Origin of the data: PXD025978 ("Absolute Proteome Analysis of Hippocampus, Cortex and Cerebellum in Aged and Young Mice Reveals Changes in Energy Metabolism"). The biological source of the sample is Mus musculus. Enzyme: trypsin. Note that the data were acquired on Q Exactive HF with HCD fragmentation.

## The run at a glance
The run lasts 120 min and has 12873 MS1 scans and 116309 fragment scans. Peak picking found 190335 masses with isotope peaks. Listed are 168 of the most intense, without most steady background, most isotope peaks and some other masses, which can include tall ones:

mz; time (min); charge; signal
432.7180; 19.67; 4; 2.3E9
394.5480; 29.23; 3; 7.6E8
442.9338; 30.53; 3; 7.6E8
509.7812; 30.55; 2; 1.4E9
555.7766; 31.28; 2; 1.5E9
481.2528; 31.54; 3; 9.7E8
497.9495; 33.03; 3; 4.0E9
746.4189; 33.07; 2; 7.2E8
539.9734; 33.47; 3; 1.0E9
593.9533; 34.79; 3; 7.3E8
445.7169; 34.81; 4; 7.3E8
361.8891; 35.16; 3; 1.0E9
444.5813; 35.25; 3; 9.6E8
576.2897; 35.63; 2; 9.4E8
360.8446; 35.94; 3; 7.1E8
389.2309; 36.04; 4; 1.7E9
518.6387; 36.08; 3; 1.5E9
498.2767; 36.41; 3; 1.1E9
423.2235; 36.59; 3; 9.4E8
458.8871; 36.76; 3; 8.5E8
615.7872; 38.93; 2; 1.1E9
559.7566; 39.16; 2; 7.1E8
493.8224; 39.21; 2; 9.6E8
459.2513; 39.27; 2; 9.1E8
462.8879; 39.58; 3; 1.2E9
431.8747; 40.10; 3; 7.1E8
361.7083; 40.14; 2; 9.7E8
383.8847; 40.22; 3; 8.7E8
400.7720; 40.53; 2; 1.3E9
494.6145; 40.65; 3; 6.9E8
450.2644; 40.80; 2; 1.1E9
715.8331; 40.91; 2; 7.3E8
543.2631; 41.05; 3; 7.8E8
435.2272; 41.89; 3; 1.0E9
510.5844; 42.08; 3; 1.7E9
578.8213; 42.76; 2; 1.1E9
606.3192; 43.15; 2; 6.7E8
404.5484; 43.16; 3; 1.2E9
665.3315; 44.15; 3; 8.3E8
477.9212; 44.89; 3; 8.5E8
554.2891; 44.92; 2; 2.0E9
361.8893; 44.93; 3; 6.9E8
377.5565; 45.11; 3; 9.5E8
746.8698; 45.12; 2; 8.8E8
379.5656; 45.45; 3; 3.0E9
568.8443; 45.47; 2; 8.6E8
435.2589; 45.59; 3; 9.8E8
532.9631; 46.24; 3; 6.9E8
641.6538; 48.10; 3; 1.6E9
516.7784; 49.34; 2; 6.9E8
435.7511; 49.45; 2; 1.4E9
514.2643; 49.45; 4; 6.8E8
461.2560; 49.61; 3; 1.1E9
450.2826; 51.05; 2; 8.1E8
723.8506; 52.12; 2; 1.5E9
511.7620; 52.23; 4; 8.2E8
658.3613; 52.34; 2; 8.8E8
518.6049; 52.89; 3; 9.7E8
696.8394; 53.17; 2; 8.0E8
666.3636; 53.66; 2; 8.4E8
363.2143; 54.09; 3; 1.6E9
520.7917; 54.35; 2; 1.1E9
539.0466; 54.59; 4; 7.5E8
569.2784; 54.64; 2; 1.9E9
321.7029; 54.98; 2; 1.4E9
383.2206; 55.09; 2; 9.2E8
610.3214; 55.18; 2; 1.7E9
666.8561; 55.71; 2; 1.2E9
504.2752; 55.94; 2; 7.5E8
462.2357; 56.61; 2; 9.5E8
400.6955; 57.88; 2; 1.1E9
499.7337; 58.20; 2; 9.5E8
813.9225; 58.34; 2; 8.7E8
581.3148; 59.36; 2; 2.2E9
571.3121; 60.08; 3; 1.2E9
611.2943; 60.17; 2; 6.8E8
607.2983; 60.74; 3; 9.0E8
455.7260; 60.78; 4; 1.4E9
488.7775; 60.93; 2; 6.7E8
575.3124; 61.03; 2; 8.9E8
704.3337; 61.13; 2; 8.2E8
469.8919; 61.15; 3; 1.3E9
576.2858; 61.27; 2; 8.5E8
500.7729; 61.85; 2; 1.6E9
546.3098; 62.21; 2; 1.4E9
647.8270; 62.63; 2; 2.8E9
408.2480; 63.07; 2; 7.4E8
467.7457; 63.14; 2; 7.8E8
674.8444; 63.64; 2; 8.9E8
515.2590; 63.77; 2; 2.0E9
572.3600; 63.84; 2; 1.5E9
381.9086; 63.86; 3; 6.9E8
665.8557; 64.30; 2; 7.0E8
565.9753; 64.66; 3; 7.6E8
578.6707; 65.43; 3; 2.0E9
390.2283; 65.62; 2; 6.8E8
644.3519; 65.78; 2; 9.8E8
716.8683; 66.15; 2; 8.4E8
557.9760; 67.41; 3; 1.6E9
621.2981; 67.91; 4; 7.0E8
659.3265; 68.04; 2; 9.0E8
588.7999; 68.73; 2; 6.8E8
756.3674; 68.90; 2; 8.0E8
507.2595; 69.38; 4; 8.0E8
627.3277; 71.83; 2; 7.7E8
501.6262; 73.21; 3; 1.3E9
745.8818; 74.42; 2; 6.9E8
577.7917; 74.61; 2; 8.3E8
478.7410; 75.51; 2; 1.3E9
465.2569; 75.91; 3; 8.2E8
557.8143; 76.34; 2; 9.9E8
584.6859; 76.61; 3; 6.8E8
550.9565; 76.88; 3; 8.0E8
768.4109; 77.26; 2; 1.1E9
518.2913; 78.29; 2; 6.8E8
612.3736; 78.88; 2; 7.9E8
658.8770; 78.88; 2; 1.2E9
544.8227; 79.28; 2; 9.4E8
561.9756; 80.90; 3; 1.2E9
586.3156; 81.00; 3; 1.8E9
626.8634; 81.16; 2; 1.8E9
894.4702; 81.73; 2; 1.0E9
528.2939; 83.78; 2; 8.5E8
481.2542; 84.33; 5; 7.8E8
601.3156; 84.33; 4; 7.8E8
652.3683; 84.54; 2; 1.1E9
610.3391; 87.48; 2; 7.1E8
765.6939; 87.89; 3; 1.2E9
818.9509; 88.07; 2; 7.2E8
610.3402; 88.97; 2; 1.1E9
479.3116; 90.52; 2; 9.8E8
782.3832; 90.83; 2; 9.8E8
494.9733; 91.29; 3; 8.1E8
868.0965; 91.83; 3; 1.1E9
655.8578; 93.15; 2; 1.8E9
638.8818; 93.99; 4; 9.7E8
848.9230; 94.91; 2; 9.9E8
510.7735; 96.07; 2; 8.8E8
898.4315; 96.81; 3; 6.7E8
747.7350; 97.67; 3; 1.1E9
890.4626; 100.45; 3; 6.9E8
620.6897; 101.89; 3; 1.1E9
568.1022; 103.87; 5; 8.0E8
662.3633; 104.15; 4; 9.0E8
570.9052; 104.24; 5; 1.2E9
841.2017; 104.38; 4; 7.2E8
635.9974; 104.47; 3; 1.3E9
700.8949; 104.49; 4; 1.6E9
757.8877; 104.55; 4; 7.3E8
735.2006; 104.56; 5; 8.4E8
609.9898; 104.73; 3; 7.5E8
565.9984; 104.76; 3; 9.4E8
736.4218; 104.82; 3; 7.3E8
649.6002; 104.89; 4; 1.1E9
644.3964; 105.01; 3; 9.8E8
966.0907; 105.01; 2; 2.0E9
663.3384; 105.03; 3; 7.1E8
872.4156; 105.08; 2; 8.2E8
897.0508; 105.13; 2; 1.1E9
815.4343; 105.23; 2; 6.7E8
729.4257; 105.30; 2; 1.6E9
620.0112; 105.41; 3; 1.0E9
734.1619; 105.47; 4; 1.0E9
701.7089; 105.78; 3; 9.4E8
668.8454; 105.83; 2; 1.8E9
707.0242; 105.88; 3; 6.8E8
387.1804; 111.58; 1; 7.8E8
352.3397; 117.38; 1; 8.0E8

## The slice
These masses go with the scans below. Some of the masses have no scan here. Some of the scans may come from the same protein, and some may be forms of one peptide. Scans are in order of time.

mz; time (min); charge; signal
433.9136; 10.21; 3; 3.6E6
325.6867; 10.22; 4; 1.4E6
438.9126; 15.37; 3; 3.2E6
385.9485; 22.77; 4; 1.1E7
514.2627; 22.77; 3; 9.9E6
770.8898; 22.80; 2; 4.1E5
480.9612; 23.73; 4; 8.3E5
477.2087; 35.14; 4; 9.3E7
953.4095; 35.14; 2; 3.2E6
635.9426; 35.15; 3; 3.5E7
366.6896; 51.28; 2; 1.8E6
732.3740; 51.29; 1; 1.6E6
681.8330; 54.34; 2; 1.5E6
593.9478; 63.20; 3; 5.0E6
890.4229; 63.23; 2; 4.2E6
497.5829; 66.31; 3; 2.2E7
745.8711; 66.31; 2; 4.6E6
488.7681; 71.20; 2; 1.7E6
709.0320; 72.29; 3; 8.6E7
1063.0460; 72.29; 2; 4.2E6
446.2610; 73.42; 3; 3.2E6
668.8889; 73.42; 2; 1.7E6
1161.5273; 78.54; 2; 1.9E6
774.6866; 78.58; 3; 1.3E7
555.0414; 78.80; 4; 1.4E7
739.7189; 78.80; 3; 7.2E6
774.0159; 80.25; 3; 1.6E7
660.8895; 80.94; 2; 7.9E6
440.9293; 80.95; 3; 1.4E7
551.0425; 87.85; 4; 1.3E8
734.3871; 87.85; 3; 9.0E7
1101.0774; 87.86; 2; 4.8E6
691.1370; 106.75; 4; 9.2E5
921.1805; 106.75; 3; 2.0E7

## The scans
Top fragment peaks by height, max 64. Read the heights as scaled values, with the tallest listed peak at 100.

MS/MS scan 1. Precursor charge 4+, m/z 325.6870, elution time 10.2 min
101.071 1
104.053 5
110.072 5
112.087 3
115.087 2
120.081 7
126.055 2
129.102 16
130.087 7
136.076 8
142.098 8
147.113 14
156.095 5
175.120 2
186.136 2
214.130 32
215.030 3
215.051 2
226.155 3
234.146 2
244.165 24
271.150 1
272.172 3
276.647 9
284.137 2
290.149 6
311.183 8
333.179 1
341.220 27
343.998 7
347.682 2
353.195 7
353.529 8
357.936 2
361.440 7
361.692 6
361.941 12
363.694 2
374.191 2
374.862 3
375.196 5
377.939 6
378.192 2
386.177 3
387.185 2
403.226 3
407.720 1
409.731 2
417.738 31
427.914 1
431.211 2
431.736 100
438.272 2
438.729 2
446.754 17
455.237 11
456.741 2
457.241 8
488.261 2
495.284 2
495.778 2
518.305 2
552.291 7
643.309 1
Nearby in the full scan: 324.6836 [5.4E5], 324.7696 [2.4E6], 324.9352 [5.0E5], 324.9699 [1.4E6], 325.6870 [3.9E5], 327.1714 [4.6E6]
Peak annotations:
147.113,y1
244.165,y2
341.220,y3
438.272,y4
446.754,y9++
214.130,b2
311.183,b3
156.095,b3++
403.226,b8++
431.736,b9++
129.102,y1-H2O
130.087,y1-NH3
226.155,y2-H2O
488.261,b5-NH3
186.136,a2
455.237,int PRSGG
552.291,int PPRSGG
112.087,immonium R-NH3
Call: RGPPPRSGGPPPK
Assignment confidence: 0.99

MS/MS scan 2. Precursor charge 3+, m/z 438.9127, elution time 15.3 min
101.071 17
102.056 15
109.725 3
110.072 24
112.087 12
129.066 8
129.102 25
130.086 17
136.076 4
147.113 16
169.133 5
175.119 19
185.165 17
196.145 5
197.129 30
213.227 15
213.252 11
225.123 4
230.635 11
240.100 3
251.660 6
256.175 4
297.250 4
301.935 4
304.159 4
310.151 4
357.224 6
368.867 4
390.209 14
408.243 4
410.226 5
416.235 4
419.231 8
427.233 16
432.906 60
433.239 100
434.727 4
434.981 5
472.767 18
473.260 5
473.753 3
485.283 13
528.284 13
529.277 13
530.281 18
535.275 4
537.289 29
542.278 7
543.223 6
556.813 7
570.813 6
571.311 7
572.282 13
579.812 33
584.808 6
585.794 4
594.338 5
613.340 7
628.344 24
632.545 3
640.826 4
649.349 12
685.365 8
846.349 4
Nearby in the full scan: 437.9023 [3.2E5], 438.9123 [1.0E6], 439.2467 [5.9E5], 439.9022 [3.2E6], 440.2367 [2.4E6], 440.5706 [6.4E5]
Peak annotations:
175.119,y1
304.159,y2
230.635,y3++
530.281,y8++
579.812,y9++
256.175,b2
357.224,b3
485.283,b4
613.340,b5
570.813,b9++
572.282,y4-NH3
685.365,y5-NH3
571.311,y9-NH3++
419.231,b7-H2O++
432.906,precursor-H2O+++
433.239,precursor-NH3+++
101.071,immonium Q
102.056,immonium E
112.087,immonium R-NH3
Call: RVTQQLERER
Assignment confidence: 0.99

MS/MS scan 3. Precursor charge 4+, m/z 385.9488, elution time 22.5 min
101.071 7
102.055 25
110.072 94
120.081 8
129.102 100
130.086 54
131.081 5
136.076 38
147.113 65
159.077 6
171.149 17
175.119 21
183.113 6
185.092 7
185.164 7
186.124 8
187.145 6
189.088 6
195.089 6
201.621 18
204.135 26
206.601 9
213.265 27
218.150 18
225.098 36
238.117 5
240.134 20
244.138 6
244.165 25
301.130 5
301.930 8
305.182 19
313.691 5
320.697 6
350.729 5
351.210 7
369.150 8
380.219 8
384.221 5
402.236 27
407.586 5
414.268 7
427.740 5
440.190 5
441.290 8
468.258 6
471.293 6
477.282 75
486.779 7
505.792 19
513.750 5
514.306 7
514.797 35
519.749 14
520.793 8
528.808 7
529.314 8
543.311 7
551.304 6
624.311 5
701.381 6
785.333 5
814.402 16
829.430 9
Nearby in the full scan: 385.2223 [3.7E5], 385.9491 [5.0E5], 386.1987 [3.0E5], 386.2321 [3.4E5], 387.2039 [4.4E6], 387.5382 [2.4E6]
Peak annotations:
147.113,y1
218.150,y2
305.182,y3
402.236,y4
201.621,y4++
486.779,y9++
551.304,y10++
225.098,b2
369.150,b4
440.190,b5
519.749,b10++
129.102,y1-H2O
130.086,y1-NH3
384.221,y4-H2O
102.055,immonium E
110.072,immonium H
Call: SHSGAEARLETPSAK
Assignment confidence: 0.99

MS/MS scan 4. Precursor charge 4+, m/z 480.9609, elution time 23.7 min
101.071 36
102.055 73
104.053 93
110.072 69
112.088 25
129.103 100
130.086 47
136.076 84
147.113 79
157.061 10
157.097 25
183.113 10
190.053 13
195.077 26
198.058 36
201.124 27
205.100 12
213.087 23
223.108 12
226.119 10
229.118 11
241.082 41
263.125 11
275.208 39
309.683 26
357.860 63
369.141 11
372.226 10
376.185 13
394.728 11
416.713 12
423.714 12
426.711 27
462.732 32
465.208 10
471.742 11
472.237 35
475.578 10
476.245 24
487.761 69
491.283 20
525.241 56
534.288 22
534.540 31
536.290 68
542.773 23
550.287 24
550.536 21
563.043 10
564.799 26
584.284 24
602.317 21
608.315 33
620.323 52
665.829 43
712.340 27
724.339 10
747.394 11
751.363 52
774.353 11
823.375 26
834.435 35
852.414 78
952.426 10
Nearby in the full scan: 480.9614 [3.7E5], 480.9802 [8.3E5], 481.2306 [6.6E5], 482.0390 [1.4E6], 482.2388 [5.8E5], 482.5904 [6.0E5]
Peak annotations:
147.113,y1
309.683,y5++
747.394,y6
834.435,y7
542.773,y9++
129.103,y1-H2O
130.086,y1-NH3
102.055,immonium E
104.053,immonium M
110.072,immonium H
112.088,immonium R-NH3
136.076,immonium Y
Call: MM[Oxidation]NGSHYSYSESRVEK
Assignment confidence: 0.55
Close rivals: M[Oxidation]MNGSHYSYSESRVEK (0.35)
The fragments leave the site open.
Likely co-fragmented peptide: EEQRPSNEVTMETDKK (4+), giving y2 275.208, y4 491.283, y5 620.323, y6 751.363, y7 852.414

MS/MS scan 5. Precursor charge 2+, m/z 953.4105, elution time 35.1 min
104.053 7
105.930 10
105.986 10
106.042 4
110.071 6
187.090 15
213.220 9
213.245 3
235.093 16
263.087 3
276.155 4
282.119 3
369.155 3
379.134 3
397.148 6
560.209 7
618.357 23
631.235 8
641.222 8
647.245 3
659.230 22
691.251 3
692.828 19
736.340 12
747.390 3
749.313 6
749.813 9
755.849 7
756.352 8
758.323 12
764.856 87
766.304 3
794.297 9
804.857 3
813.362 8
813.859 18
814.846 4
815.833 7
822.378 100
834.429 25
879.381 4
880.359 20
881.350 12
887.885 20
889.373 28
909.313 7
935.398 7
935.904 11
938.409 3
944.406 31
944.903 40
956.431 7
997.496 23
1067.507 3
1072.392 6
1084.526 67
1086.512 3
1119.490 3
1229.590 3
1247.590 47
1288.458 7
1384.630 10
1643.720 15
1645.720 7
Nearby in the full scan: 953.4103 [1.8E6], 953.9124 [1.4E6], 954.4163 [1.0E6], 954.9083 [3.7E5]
Peak annotations:
276.155,y2
618.357,y5
747.390,y6
834.429,y7
997.496,y8
1084.526,y9
1247.590,y10
1384.630,y11
692.828,y11++
736.340,y12++
764.856,y13++
1643.720,y14
822.378,y14++
887.885,y15++
263.087,b2
659.230,b6
909.313,b8
1072.392,b9
1288.458,b11
766.304,b13++
815.833,b14++
880.359,b15++
1067.507,y9-NH3
1229.590,y10-H2O
755.849,y13-H2O++
756.352,y13-NH3++
813.362,y14-H2O++
813.859,y14-NH3++
879.381,y15-NH3++
641.222,b6-H2O
235.093,a2
631.235,a6
944.406,precursor-H2O++
944.903,precursor-NH3++
282.119,int GSH
397.148,int N[Deamidated]GSH
104.053,immonium M
110.071,immonium H
Call: MMN[Deamidated]GSHYSYSESRVEK
Assignment confidence: 0.99

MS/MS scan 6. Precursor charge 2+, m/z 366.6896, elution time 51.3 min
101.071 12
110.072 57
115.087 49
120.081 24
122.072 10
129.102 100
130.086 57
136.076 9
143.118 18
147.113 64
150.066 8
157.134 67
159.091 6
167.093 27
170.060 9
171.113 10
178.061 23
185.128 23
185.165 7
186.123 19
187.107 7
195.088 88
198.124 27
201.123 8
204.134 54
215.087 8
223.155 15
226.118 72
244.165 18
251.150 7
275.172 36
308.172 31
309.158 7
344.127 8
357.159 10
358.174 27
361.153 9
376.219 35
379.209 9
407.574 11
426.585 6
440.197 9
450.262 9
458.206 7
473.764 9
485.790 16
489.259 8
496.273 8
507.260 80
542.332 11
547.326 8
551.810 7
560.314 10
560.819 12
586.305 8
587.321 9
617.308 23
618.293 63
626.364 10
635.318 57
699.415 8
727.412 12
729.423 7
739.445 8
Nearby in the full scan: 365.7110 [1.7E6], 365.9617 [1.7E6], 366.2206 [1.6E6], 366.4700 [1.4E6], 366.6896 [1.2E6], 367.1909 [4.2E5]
Peak annotations:
147.113,y1
204.134,y2
275.172,y3
376.219,y4
507.260,y5
635.318,y6
226.118,b2
357.159,b3
458.206,b4
129.102,y1-H2O
130.086,y1-NH3
186.123,y2-H2O
187.107,y2-NH3
617.308,y6-H2O
618.293,y6-NH3
309.158,y6-H2O++
440.197,b4-H2O
198.124,a2
358.174,precursor-NH3++
361.153,int QMT
101.071,immonium Q
Call: PQMTAGK
Assignment confidence: 0.99

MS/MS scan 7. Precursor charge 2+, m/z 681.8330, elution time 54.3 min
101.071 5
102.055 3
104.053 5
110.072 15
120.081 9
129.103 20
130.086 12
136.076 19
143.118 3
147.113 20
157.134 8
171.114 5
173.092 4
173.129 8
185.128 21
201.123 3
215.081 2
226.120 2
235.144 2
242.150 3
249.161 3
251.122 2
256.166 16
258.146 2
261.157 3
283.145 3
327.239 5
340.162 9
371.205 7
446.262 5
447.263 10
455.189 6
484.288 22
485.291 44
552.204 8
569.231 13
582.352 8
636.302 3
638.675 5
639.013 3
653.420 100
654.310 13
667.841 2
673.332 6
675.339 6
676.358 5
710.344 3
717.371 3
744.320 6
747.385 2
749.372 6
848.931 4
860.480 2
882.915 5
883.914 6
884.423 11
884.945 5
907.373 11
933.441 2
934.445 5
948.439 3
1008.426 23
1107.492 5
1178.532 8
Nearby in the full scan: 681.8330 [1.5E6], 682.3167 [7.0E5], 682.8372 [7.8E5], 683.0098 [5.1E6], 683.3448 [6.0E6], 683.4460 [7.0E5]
Peak annotations: none made
Call: no reliable match

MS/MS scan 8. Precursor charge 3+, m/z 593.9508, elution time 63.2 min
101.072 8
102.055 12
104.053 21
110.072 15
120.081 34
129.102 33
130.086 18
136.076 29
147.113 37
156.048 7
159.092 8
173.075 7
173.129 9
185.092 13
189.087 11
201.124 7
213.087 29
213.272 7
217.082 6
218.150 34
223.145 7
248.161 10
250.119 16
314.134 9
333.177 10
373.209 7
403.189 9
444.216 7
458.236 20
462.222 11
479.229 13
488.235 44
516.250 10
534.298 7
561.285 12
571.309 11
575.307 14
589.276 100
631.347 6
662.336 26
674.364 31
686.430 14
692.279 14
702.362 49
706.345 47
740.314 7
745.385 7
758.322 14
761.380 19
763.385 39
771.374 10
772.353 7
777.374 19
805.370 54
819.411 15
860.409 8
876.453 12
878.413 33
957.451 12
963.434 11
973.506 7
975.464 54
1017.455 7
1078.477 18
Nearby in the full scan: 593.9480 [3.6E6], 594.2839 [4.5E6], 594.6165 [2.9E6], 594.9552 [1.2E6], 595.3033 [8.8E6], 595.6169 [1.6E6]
Peak annotations:
147.113,y1
218.150,y2
333.177,y3
462.222,y4
575.307,y5
662.336,y6
763.385,y7
878.413,y8
975.464,y9
488.235,y9++
1078.477,y10
458.236,b4
589.276,b5
702.362,b6
805.370,b7
403.189,b7++
1017.455,b9
129.102,y1-H2O
130.086,y1-NH3
201.124,y2-NH3
860.409,y8-H2O
957.451,y9-H2O
479.229,y9-H2O++
561.285,a5
674.364,a6
777.374,a7
185.092,int PD-CO
189.087,int TS
213.087,int PD
217.082,int DT
314.134,int PDT
102.055,immonium E
104.053,immonium M
Call: SRDVMICPDTSLEDAK
Assignment confidence: 0.99

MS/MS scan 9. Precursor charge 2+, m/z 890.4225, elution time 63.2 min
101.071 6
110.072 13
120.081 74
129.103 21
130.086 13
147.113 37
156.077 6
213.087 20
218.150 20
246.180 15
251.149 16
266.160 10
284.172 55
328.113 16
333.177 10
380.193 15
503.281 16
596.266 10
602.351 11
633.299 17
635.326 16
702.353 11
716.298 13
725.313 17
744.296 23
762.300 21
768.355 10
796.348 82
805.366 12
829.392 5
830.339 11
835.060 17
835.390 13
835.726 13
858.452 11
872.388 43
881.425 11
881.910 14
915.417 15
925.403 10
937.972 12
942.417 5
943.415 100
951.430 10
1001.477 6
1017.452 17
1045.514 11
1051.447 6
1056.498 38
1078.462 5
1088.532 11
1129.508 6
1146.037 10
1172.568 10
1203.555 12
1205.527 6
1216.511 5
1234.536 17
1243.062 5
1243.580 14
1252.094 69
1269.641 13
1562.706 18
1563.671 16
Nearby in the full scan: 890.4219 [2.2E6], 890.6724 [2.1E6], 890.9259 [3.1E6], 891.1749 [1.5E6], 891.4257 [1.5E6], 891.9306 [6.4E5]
Same neutral mass as scan 8, in a different charge state and at about the same time. Recurring here: scan 8's b6, b7, b9, y1, y2, y3 and y10.
Peak annotations:
147.113,y1
218.150,y2
333.177,y3
1078.462,y10
702.353,b6
805.366,b7
1017.452,b9
1205.527,b11
1562.706,b14
129.103,y1-H2O
130.086,y1-NH3
881.425,precursor-H2O++
881.910,precursor-NH3++
Call: SRDVMICPDTSLEDAK
Assignment confidence: 0.80

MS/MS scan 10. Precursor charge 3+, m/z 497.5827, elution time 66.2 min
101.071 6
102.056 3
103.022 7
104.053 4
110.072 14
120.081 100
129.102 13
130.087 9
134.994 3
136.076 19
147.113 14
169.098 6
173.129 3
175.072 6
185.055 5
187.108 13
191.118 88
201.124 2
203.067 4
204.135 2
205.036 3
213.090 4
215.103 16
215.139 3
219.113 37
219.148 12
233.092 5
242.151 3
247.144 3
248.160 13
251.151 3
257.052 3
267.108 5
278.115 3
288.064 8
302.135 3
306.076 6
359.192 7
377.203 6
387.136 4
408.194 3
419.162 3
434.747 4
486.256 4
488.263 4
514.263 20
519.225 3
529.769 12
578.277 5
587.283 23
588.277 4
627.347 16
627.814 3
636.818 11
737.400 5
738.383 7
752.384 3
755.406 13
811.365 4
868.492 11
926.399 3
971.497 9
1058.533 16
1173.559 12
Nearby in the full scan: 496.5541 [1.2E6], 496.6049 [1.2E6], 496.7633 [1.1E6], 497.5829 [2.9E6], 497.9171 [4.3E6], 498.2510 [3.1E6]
Peak annotations:
147.113,y1
248.160,y2
377.203,y3
514.263,y4
627.347,y5
755.406,y6
868.492,y7
434.747,y7++
971.497,y8
486.256,y8++
1058.533,y9
529.769,y9++
1173.559,y10
587.283,y10++
636.818,y11++
219.113,b2
129.102,y1-H2O
130.087,y1-NH3
359.192,y3-H2O
737.400,y6-H2O
738.383,y6-NH3
578.277,y10-H2O++
627.814,y11-H2O++
191.118,a2
175.072,int DS-CO
185.055,int DS-H2O
187.108,int VD-CO
203.067,int DS
215.103,int VD
219.148,int FV-CO
242.151,int LQ
247.144,int FV
251.151,int LH
267.108,int HE
288.064,int DSC-H2O
302.135,int VDS
306.076,int DSC
419.162,int DSCL
101.071,immonium Q
102.056,immonium E
110.072,immonium H
120.081,immonium F
Call: AFVDSCLQLHETK
Assignment confidence: 0.99

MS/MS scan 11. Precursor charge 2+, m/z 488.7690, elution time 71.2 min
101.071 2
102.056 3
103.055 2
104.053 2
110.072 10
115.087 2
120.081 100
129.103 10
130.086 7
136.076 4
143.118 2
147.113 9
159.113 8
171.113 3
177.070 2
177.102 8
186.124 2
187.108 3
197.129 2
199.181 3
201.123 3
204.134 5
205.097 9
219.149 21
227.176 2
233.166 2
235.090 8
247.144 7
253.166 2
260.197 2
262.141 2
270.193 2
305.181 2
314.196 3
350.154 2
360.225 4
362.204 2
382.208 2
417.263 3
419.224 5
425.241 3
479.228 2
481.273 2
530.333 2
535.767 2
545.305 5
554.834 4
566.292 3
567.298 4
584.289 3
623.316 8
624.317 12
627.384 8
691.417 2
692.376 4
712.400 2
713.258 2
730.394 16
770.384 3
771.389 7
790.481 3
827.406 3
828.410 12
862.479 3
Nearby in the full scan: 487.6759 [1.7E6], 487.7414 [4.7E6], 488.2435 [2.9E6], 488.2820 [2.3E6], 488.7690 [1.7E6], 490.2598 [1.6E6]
Peak annotations:
147.113,y1
360.225,y3
530.333,y5
627.384,y6
314.196,y6++
730.394,y7
247.144,b2
350.154,b3
129.103,y1-H2O
130.086,y1-NH3
219.149,a2
143.118,int GI-CO
171.113,int GI
382.208,int PGIN
120.081,immonium F
Call: FVCPGINVK
Assignment confidence: 0.99
Likely co-fragmented peptide: FGFGFGGTGK (2+), giving y2 204.134, b2 205.097, y3 305.181, y4 362.204, y5 419.224, y6 566.292, y7 623.316, y8 770.384, y9 827.406

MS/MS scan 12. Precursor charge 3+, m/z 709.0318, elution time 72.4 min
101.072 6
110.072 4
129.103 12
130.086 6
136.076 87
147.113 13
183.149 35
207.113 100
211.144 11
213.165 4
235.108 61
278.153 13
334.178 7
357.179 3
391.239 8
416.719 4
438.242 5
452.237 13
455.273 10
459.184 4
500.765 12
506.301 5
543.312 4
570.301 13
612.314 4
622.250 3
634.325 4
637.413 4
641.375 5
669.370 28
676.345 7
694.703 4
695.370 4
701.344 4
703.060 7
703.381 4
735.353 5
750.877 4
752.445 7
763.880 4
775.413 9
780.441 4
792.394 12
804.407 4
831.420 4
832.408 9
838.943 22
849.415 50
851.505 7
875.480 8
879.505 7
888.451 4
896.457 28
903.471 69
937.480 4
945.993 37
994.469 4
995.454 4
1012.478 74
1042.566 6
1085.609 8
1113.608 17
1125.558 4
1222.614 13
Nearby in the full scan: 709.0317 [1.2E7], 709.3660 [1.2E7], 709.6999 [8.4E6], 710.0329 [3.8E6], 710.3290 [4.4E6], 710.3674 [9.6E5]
Peak annotations:
147.113,y1
278.153,y2
391.239,y3
634.325,y5
792.394,y7
849.415,y8
1012.478,y9
1125.558,y10
1222.614,y11
838.943,y15++
896.457,y16++
945.993,y17++
235.108,b2
334.178,b3
676.345,b6
775.413,b7
903.471,b8
452.237,b8++
500.765,b9++
1113.608,b10
129.103,y1-H2O
130.086,y1-NH3
994.469,y9-H2O
995.454,y9-NH3
937.480,y17-NH3++
207.113,a2
875.480,a8
1085.609,a10
183.149,int PI-CO
211.144,int PI
357.179,int NEI
455.273,int ARVQ
101.072,immonium Q
136.076,immonium Y
Call: AYVDARVQPIYGGTNEIMK
Assignment confidence: 0.99

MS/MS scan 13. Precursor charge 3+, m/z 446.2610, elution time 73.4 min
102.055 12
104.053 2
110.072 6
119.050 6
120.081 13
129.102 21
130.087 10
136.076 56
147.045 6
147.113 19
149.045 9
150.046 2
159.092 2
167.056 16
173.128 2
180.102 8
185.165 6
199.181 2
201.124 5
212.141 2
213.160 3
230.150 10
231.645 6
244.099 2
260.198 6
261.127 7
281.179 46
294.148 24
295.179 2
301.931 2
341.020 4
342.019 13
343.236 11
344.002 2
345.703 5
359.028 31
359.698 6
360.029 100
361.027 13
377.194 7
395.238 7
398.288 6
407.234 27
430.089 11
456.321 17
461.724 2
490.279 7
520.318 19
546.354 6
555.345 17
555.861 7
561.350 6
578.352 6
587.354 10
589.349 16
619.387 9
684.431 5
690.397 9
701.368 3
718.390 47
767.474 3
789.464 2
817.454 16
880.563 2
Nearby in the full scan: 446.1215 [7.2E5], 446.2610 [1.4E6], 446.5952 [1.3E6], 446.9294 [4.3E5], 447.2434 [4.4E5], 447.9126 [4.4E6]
Peak annotations:
147.113,y1
294.148,y2
407.234,y3
520.318,y4
619.387,y5
587.354,y10++
377.194,b3
490.279,b4
589.349,b5
295.179,b5++
718.390,b6
359.698,b6++
817.454,b7
129.102,y1-H2O
130.087,y1-NH3
230.150,y2-CH4SO
343.236,y3-CH4SO
456.321,y4-CH4SO
684.431,y6-CH4SO
578.352,y10-H2O++
701.368,b6-NH3
561.350,a5
690.397,a6
789.464,a7
102.055,immonium E
104.053,immonium M
136.076,immonium Y
Call: YGRIVEVLLM[Oxidation]K
Assignment confidence: 0.99

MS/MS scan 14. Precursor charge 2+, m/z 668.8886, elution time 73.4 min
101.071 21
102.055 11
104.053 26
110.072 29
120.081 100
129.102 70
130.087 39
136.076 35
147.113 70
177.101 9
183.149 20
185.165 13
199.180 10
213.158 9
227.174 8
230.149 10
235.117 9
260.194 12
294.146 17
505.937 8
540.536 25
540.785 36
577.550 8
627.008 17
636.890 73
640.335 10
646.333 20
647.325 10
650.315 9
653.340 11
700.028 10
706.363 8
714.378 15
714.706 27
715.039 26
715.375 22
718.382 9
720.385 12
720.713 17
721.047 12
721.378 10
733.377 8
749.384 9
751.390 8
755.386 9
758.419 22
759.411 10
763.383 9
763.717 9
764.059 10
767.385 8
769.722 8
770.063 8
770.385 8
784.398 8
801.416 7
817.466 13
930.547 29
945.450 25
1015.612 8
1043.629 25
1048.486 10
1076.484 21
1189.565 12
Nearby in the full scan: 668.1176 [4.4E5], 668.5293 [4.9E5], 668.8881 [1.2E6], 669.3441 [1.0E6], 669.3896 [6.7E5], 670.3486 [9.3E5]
Same neutral mass as scan 13, at another charge and at about the same time. Recurring here: that scan's b6, b7, y1 and y2.
Peak annotations:
147.113,y1
294.146,y2
718.382,b6
817.466,b7
930.547,b8
1043.629,b9
129.102,y1-H2O
130.087,y1-NH3
230.149,y2-CH4SO
636.890,precursor-CH4SO++
102.055,immonium E
104.053,immonium M
136.076,immonium Y
Call: YGRIVEVLLM[Oxidation]K
Assignment confidence: 0.99

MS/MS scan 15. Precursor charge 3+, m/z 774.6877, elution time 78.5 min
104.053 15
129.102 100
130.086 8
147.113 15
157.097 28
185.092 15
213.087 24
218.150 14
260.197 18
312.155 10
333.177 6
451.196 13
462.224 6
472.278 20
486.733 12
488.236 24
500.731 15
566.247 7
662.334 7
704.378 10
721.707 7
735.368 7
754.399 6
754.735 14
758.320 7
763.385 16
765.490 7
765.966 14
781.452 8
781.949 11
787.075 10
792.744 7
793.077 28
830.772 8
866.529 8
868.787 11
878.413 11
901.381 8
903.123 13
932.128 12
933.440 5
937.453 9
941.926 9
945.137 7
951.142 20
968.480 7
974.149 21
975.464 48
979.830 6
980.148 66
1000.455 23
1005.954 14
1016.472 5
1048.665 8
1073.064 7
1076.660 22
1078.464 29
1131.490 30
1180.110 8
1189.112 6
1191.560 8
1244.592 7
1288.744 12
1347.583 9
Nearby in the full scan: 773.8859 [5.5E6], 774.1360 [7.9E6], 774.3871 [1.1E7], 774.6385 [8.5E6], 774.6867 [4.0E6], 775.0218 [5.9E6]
Compared with scan 8, the neutral mass is about 542.21 Da heavier. The peaks in common include that scan's y3, y4, y6, y7, y8, y9, y9++ and y10. Moved by the same mass: scan 8's b4 to 1000.455 (b9 here), b5 to 1131.490 (b10 here), b7 to 1347.583 (b12 here).
Peak annotations:
147.113,y1
218.150,y2
333.177,y3
462.224,y4
662.334,y6
763.385,y7
878.413,y8
975.464,y9
488.236,y9++
1078.464,y10
1191.560,y11
941.926,y17++
1005.954,y18++
213.087,b2
312.155,b3
901.381,b8
451.196,b8++
1000.455,b9
500.731,b9++
1131.490,b10
566.247,b10++
1347.583,b12
129.102,y1-H2O
130.086,y1-NH3
185.092,a2
104.053,immonium M
Call: DPVQCSRDVMICPDTSLEDAK
Assignment confidence: 0.99

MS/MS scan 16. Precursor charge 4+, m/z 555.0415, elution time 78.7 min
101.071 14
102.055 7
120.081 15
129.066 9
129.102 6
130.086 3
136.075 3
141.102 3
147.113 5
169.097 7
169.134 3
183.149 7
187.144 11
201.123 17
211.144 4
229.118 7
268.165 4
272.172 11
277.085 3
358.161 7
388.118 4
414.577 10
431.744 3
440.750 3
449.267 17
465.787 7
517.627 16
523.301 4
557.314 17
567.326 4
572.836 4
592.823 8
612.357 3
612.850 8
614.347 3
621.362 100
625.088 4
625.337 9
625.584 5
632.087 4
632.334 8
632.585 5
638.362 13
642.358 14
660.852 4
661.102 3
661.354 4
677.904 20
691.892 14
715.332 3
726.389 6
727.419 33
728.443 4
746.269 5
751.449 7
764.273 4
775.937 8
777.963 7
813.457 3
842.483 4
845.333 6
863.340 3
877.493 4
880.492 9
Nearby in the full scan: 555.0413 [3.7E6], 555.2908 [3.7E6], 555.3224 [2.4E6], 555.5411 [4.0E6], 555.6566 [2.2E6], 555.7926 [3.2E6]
Peak annotations:
147.113,y1
465.787,y8++
523.301,y9++
572.836,y10++
621.362,y11++
414.577,y11+++
677.904,y12++
777.963,y14++
842.483,y15++
129.066,b2
764.273,b7
863.340,b8
129.102,y1-H2O
130.086,y1-NH3
612.357,y11-H2O++
612.850,y11-NH3++
746.269,b7-H2O
845.333,b8-H2O
101.071,a2
102.055,immonium E
Call: GAEEM[Oxidation]ETVIPVDVMRRAGIK
Assignment confidence: 0.99

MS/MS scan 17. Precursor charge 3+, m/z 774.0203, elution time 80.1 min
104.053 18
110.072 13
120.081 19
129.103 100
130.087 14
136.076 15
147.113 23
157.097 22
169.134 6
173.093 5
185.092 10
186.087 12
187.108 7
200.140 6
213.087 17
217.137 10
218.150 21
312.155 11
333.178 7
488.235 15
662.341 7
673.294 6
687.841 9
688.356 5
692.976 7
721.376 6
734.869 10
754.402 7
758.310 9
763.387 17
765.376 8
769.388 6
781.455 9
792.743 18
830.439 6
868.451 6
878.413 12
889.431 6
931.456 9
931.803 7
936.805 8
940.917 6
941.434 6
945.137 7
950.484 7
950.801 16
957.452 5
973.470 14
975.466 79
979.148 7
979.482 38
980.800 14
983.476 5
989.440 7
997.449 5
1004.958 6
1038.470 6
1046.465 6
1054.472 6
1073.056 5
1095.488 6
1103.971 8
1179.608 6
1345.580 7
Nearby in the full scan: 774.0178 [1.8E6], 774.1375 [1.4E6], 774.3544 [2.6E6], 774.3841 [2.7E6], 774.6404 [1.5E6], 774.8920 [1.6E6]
Compared with scan 15, this peptide measures about 2.00 Da lighter. Shared peaks include that scan's y1, y2, y3, y6, y7, y8, y9 and y9++. Moved by the same mass, divided by the ion's charge: scan 15's b12 to 1345.580, y17++ to 940.917, y18++ to 1004.958.
Peak annotations:
147.113,y1
218.150,y2
333.178,y3
662.341,y6
763.387,y7
878.413,y8
975.466,y9
488.235,y9++
940.917,y17++
1004.958,y18++
1054.472,y19++
213.087,b2
312.155,b3
1345.580,b12
673.294,b12++
129.103,y1-H2O
130.087,y1-NH3
200.140,y2-H2O
957.452,y9-H2O
185.092,a2
104.053,immonium M
Call: DPVQCSRD[Dehydrated]VM[Oxidation]ICPDTSLEDAK
Assignment confidence: 0.65
Close rivals: DPVQCS[Dehydrated]RDVM[Oxidation]ICPDTSLEDAK (0.20)
The fragments leave the site open.

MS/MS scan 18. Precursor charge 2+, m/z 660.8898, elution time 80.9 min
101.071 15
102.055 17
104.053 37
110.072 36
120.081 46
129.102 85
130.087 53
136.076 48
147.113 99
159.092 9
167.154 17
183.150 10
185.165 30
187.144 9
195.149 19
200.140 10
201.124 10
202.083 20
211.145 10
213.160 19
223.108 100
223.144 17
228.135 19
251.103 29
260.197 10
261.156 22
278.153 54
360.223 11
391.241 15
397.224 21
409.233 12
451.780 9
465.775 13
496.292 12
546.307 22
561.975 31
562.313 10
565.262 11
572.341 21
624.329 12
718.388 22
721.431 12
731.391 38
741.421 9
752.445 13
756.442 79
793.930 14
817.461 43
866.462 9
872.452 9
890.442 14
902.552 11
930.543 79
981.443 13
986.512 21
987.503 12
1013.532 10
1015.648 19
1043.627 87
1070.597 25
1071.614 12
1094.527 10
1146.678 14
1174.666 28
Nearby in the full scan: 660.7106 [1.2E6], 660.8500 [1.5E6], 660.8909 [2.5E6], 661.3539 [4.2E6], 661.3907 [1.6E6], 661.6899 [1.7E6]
Against scan 13, the neutral mass is about 16.00 Da lighter. Recurring here: scan 13's b6, b7 and y1. Moved by the same mass: that scan's y2 to 278.153, y3 to 391.241.
Peak annotations:
147.113,y1
278.153,y2
391.241,y3
718.388,b6
817.461,b7
409.233,b7++
930.543,b8
465.775,b8++
1043.627,b9
1174.666,b10
129.102,y1-H2O
130.087,y1-NH3
902.552,a8
1146.678,a10
102.055,immonium E
104.053,immonium M
136.076,immonium Y
Call: YGRIVEVLLMK
Assignment confidence: 0.99

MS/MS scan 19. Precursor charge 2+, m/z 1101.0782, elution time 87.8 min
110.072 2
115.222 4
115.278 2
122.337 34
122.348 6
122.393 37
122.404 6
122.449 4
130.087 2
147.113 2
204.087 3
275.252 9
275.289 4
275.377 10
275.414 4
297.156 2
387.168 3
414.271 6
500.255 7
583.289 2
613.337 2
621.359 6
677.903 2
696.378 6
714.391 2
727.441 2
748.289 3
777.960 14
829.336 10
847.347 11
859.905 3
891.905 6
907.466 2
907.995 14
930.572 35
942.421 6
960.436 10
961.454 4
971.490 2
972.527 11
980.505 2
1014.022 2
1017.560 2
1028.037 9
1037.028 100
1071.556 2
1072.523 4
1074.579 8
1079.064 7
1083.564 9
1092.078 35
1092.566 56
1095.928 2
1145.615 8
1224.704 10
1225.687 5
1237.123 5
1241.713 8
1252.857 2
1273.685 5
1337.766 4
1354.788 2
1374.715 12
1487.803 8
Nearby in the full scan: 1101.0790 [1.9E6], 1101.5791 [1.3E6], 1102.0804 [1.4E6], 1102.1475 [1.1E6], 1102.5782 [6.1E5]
Relative to scan 16, the neutral mass is about 16.00 Da lighter. Recurring here: that scan's y1, y11++, y12++ and y14++. Moved by the same mass: that scan's b7 to 748.289, b8 to 847.347.
Peak annotations:
147.113,y1
930.572,y8
1241.713,y11
621.359,y11++
1354.788,y12
677.903,y12++
727.441,y13++
777.960,y14++
907.995,y16++
972.527,y17++
1037.028,y18++
748.289,b7
847.347,b8
960.436,b9
907.466,b16++
971.490,b18++
1028.037,b19++
130.087,y1-NH3
1224.704,y11-NH3
1337.766,y12-NH3
829.336,b8-H2O
942.421,b9-H2O
1092.078,precursor-H2O++
1092.566,precursor-NH3++
Call: GAEEMETVIPVDVMRRAGIK
Assignment confidence: 0.99

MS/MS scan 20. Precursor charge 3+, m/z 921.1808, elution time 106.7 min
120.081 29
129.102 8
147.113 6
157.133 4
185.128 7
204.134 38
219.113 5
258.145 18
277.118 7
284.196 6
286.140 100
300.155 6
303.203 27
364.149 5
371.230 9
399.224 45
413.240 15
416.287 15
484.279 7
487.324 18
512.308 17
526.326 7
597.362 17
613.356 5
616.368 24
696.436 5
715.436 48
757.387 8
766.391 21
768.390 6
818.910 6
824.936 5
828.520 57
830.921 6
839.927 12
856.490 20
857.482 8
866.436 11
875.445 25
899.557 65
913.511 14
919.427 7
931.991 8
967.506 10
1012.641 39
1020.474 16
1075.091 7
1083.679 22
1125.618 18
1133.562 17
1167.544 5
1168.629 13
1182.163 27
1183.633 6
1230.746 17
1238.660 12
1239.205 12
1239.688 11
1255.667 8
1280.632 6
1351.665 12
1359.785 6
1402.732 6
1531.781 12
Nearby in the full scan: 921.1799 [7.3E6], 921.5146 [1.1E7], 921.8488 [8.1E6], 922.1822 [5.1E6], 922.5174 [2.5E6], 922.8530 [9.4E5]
Peak annotations:
147.113,y1
204.134,y2
303.203,y3
416.287,y4
487.324,y5
616.368,y6
715.436,y7
828.520,y8
899.557,y9
1012.641,y10
1083.679,y11
1230.746,y12
1359.785,y13
1075.091,y21++
1125.618,y22++
1182.163,y23++
286.140,b3
399.224,b4
512.308,b5
613.356,b6
856.490,b8
913.511,b9
1168.629,b12
1255.667,b13
1402.732,b14
1531.781,b15
766.391,b15++
839.927,b16++
875.445,b17++
931.991,b18++
967.506,b19++
129.102,y1-H2O
757.387,b15-H2O++
830.921,b16-H2O++
866.436,b17-H2O++
258.145,a3
371.230,a4
157.133,int AL-CO
185.128,int AL
219.113,int FA
277.118,int FE
284.196,int GLI
300.155,int VEA
364.149,int SFE
413.240,int AIVE
120.081,immonium F
Call: DGLILTSRGPGTSFEFALAIVEALVGK
Assignment confidence: 0.99

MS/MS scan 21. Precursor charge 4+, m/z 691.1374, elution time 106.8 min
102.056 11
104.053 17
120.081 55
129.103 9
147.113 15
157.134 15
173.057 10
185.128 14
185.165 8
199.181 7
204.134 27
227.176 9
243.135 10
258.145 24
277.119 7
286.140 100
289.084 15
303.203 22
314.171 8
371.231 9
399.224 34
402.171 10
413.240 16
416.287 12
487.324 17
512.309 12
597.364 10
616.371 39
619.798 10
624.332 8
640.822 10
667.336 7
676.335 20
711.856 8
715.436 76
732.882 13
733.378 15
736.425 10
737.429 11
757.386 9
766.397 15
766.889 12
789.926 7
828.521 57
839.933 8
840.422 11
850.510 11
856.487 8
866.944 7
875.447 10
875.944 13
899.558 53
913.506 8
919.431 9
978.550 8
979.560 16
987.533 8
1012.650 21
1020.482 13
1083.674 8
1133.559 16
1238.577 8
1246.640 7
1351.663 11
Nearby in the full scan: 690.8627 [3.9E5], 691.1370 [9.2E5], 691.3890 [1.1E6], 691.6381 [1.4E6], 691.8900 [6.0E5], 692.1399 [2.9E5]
The same neutral mass as scan 20, at another charge and at about the same time. Shared peaks include that scan's y4, y5, y6, y7, y8, y9, y10 and y11.
Peak annotations:
147.113,y1
204.134,y2
303.203,y3
416.287,y4
487.324,y5
616.371,y6
715.436,y7
828.521,y8
899.558,y9
1012.650,y10
1083.674,y11
173.057,b2
286.140,b3
399.224,b4
512.309,b5
856.487,b8
913.506,b9
766.397,b15++
839.933,b16++
875.447,b17++
129.103,y1-H2O
757.386,b15-H2O++
258.145,a3
371.231,a4
157.134,int AL-CO
185.128,int AL
199.181,int LI-CO
227.176,int LI
277.119,int FE
314.171,int EAL
413.240,int AIVE
102.056,immonium E
120.081,immonium F
875.944,b17++ isotope
Call: DGLILTSRGPGTSFEFALAIVEALVGK
Assignment confidence: 0.99

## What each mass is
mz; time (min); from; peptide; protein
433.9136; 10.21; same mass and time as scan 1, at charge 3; RGPPPRSGGPPPK; Rbmx (or a close relative)
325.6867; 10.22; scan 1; RGPPPRSGGPPPK; Rbmx (or a close relative)
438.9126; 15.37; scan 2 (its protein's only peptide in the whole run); RVTQQLERER; Chmp6 (rests on one peptide)
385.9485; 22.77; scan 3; SHSGAEARLETPSAK; Acadl
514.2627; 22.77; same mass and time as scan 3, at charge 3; SHSGAEARLETPSAK; Acadl
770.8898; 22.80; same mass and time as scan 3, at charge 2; SHSGAEARLETPSAK; Acadl
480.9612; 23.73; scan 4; MM[Oxidation]NGSHYSYSESRVEK (site uncertain); Park7
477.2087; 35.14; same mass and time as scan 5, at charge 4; MMN[Deamidated]GSHYSYSESRVEK; Park7
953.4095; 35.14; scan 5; MMN[Deamidated]GSHYSYSESRVEK; Park7
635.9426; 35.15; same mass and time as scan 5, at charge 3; MMN[Deamidated]GSHYSYSESRVEK; Park7
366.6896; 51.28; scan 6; PQMTAGK; Acadl
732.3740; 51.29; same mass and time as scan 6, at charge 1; PQMTAGK; Acadl
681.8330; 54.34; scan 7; unassigned; -
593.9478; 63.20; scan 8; SRDVMICPDTSLEDAK; Park7
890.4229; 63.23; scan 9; SRDVMICPDTSLEDAK (uncertain); Park7, if the peptide is right
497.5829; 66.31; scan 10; AFVDSCLQLHETK; Acadl
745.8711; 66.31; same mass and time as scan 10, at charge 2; AFVDSCLQLHETK; Acadl
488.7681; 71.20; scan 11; FVCPGINVK; Gmeb2 (or a close relative)
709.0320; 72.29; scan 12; AYVDARVQPIYGGTNEIMK; Acadl
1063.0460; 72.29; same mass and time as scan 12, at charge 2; AYVDARVQPIYGGTNEIMK; Acadl
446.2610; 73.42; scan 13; YGRIVEVLLM[Oxidation]K; Rbmx
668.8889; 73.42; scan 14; YGRIVEVLLM[Oxidation]K; Rbmx
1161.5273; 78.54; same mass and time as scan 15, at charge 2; DPVQCSRDVMICPDTSLEDAK; Park7
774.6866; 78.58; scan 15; DPVQCSRDVMICPDTSLEDAK; Park7
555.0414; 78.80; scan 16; GAEEM[Oxidation]ETVIPVDVMRRAGIK; Park7
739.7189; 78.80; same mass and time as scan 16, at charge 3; GAEEM[Oxidation]ETVIPVDVMRRAGIK; Park7
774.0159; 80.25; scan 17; DPVQCSRD[Dehydrated]VM[Oxidation]ICPDTSLEDAK (site uncertain); Park7
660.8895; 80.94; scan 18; YGRIVEVLLMK; Rbmx
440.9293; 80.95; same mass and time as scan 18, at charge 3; YGRIVEVLLMK; Rbmx
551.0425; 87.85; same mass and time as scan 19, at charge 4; GAEEMETVIPVDVMRRAGIK; Park7
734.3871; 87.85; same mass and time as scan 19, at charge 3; GAEEMETVIPVDVMRRAGIK; Park7
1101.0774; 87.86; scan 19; GAEEMETVIPVDVMRRAGIK; Park7
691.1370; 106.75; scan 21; DGLILTSRGPGTSFEFALAIVEALVGK; Park7
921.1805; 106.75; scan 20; DGLILTSRGPGTSFEFALAIVEALVGK; Park7

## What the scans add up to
- Scans 1, 13, 14 and 18: 2 peptides of RNA-binding motif protein, X chromosome (Rbmx, Q9WV02). These scans cover residues 31-41 and 151-163 of its 391 residues. 1 of the peptides could also come from a close relative.
- Scans 3, 6, 10 and 12: 4 peptides of Long-chain specific acyl-CoA dehydrogenase, mitochondrial (Acadl, P51174). These scans cover residues 28-42, 159-165, 346-358 and 401-419 of its 430 residues.
- Scans 4, 5, 8, 15, 16, 17, 19, 20 and 21: 5 peptides of Parkinson disease protein 7 homolog (Park7, Q99LX0). These scans cover residues 13-32, 42-62 and 133-175 of its 189 residues. Scan 9 may belong here too.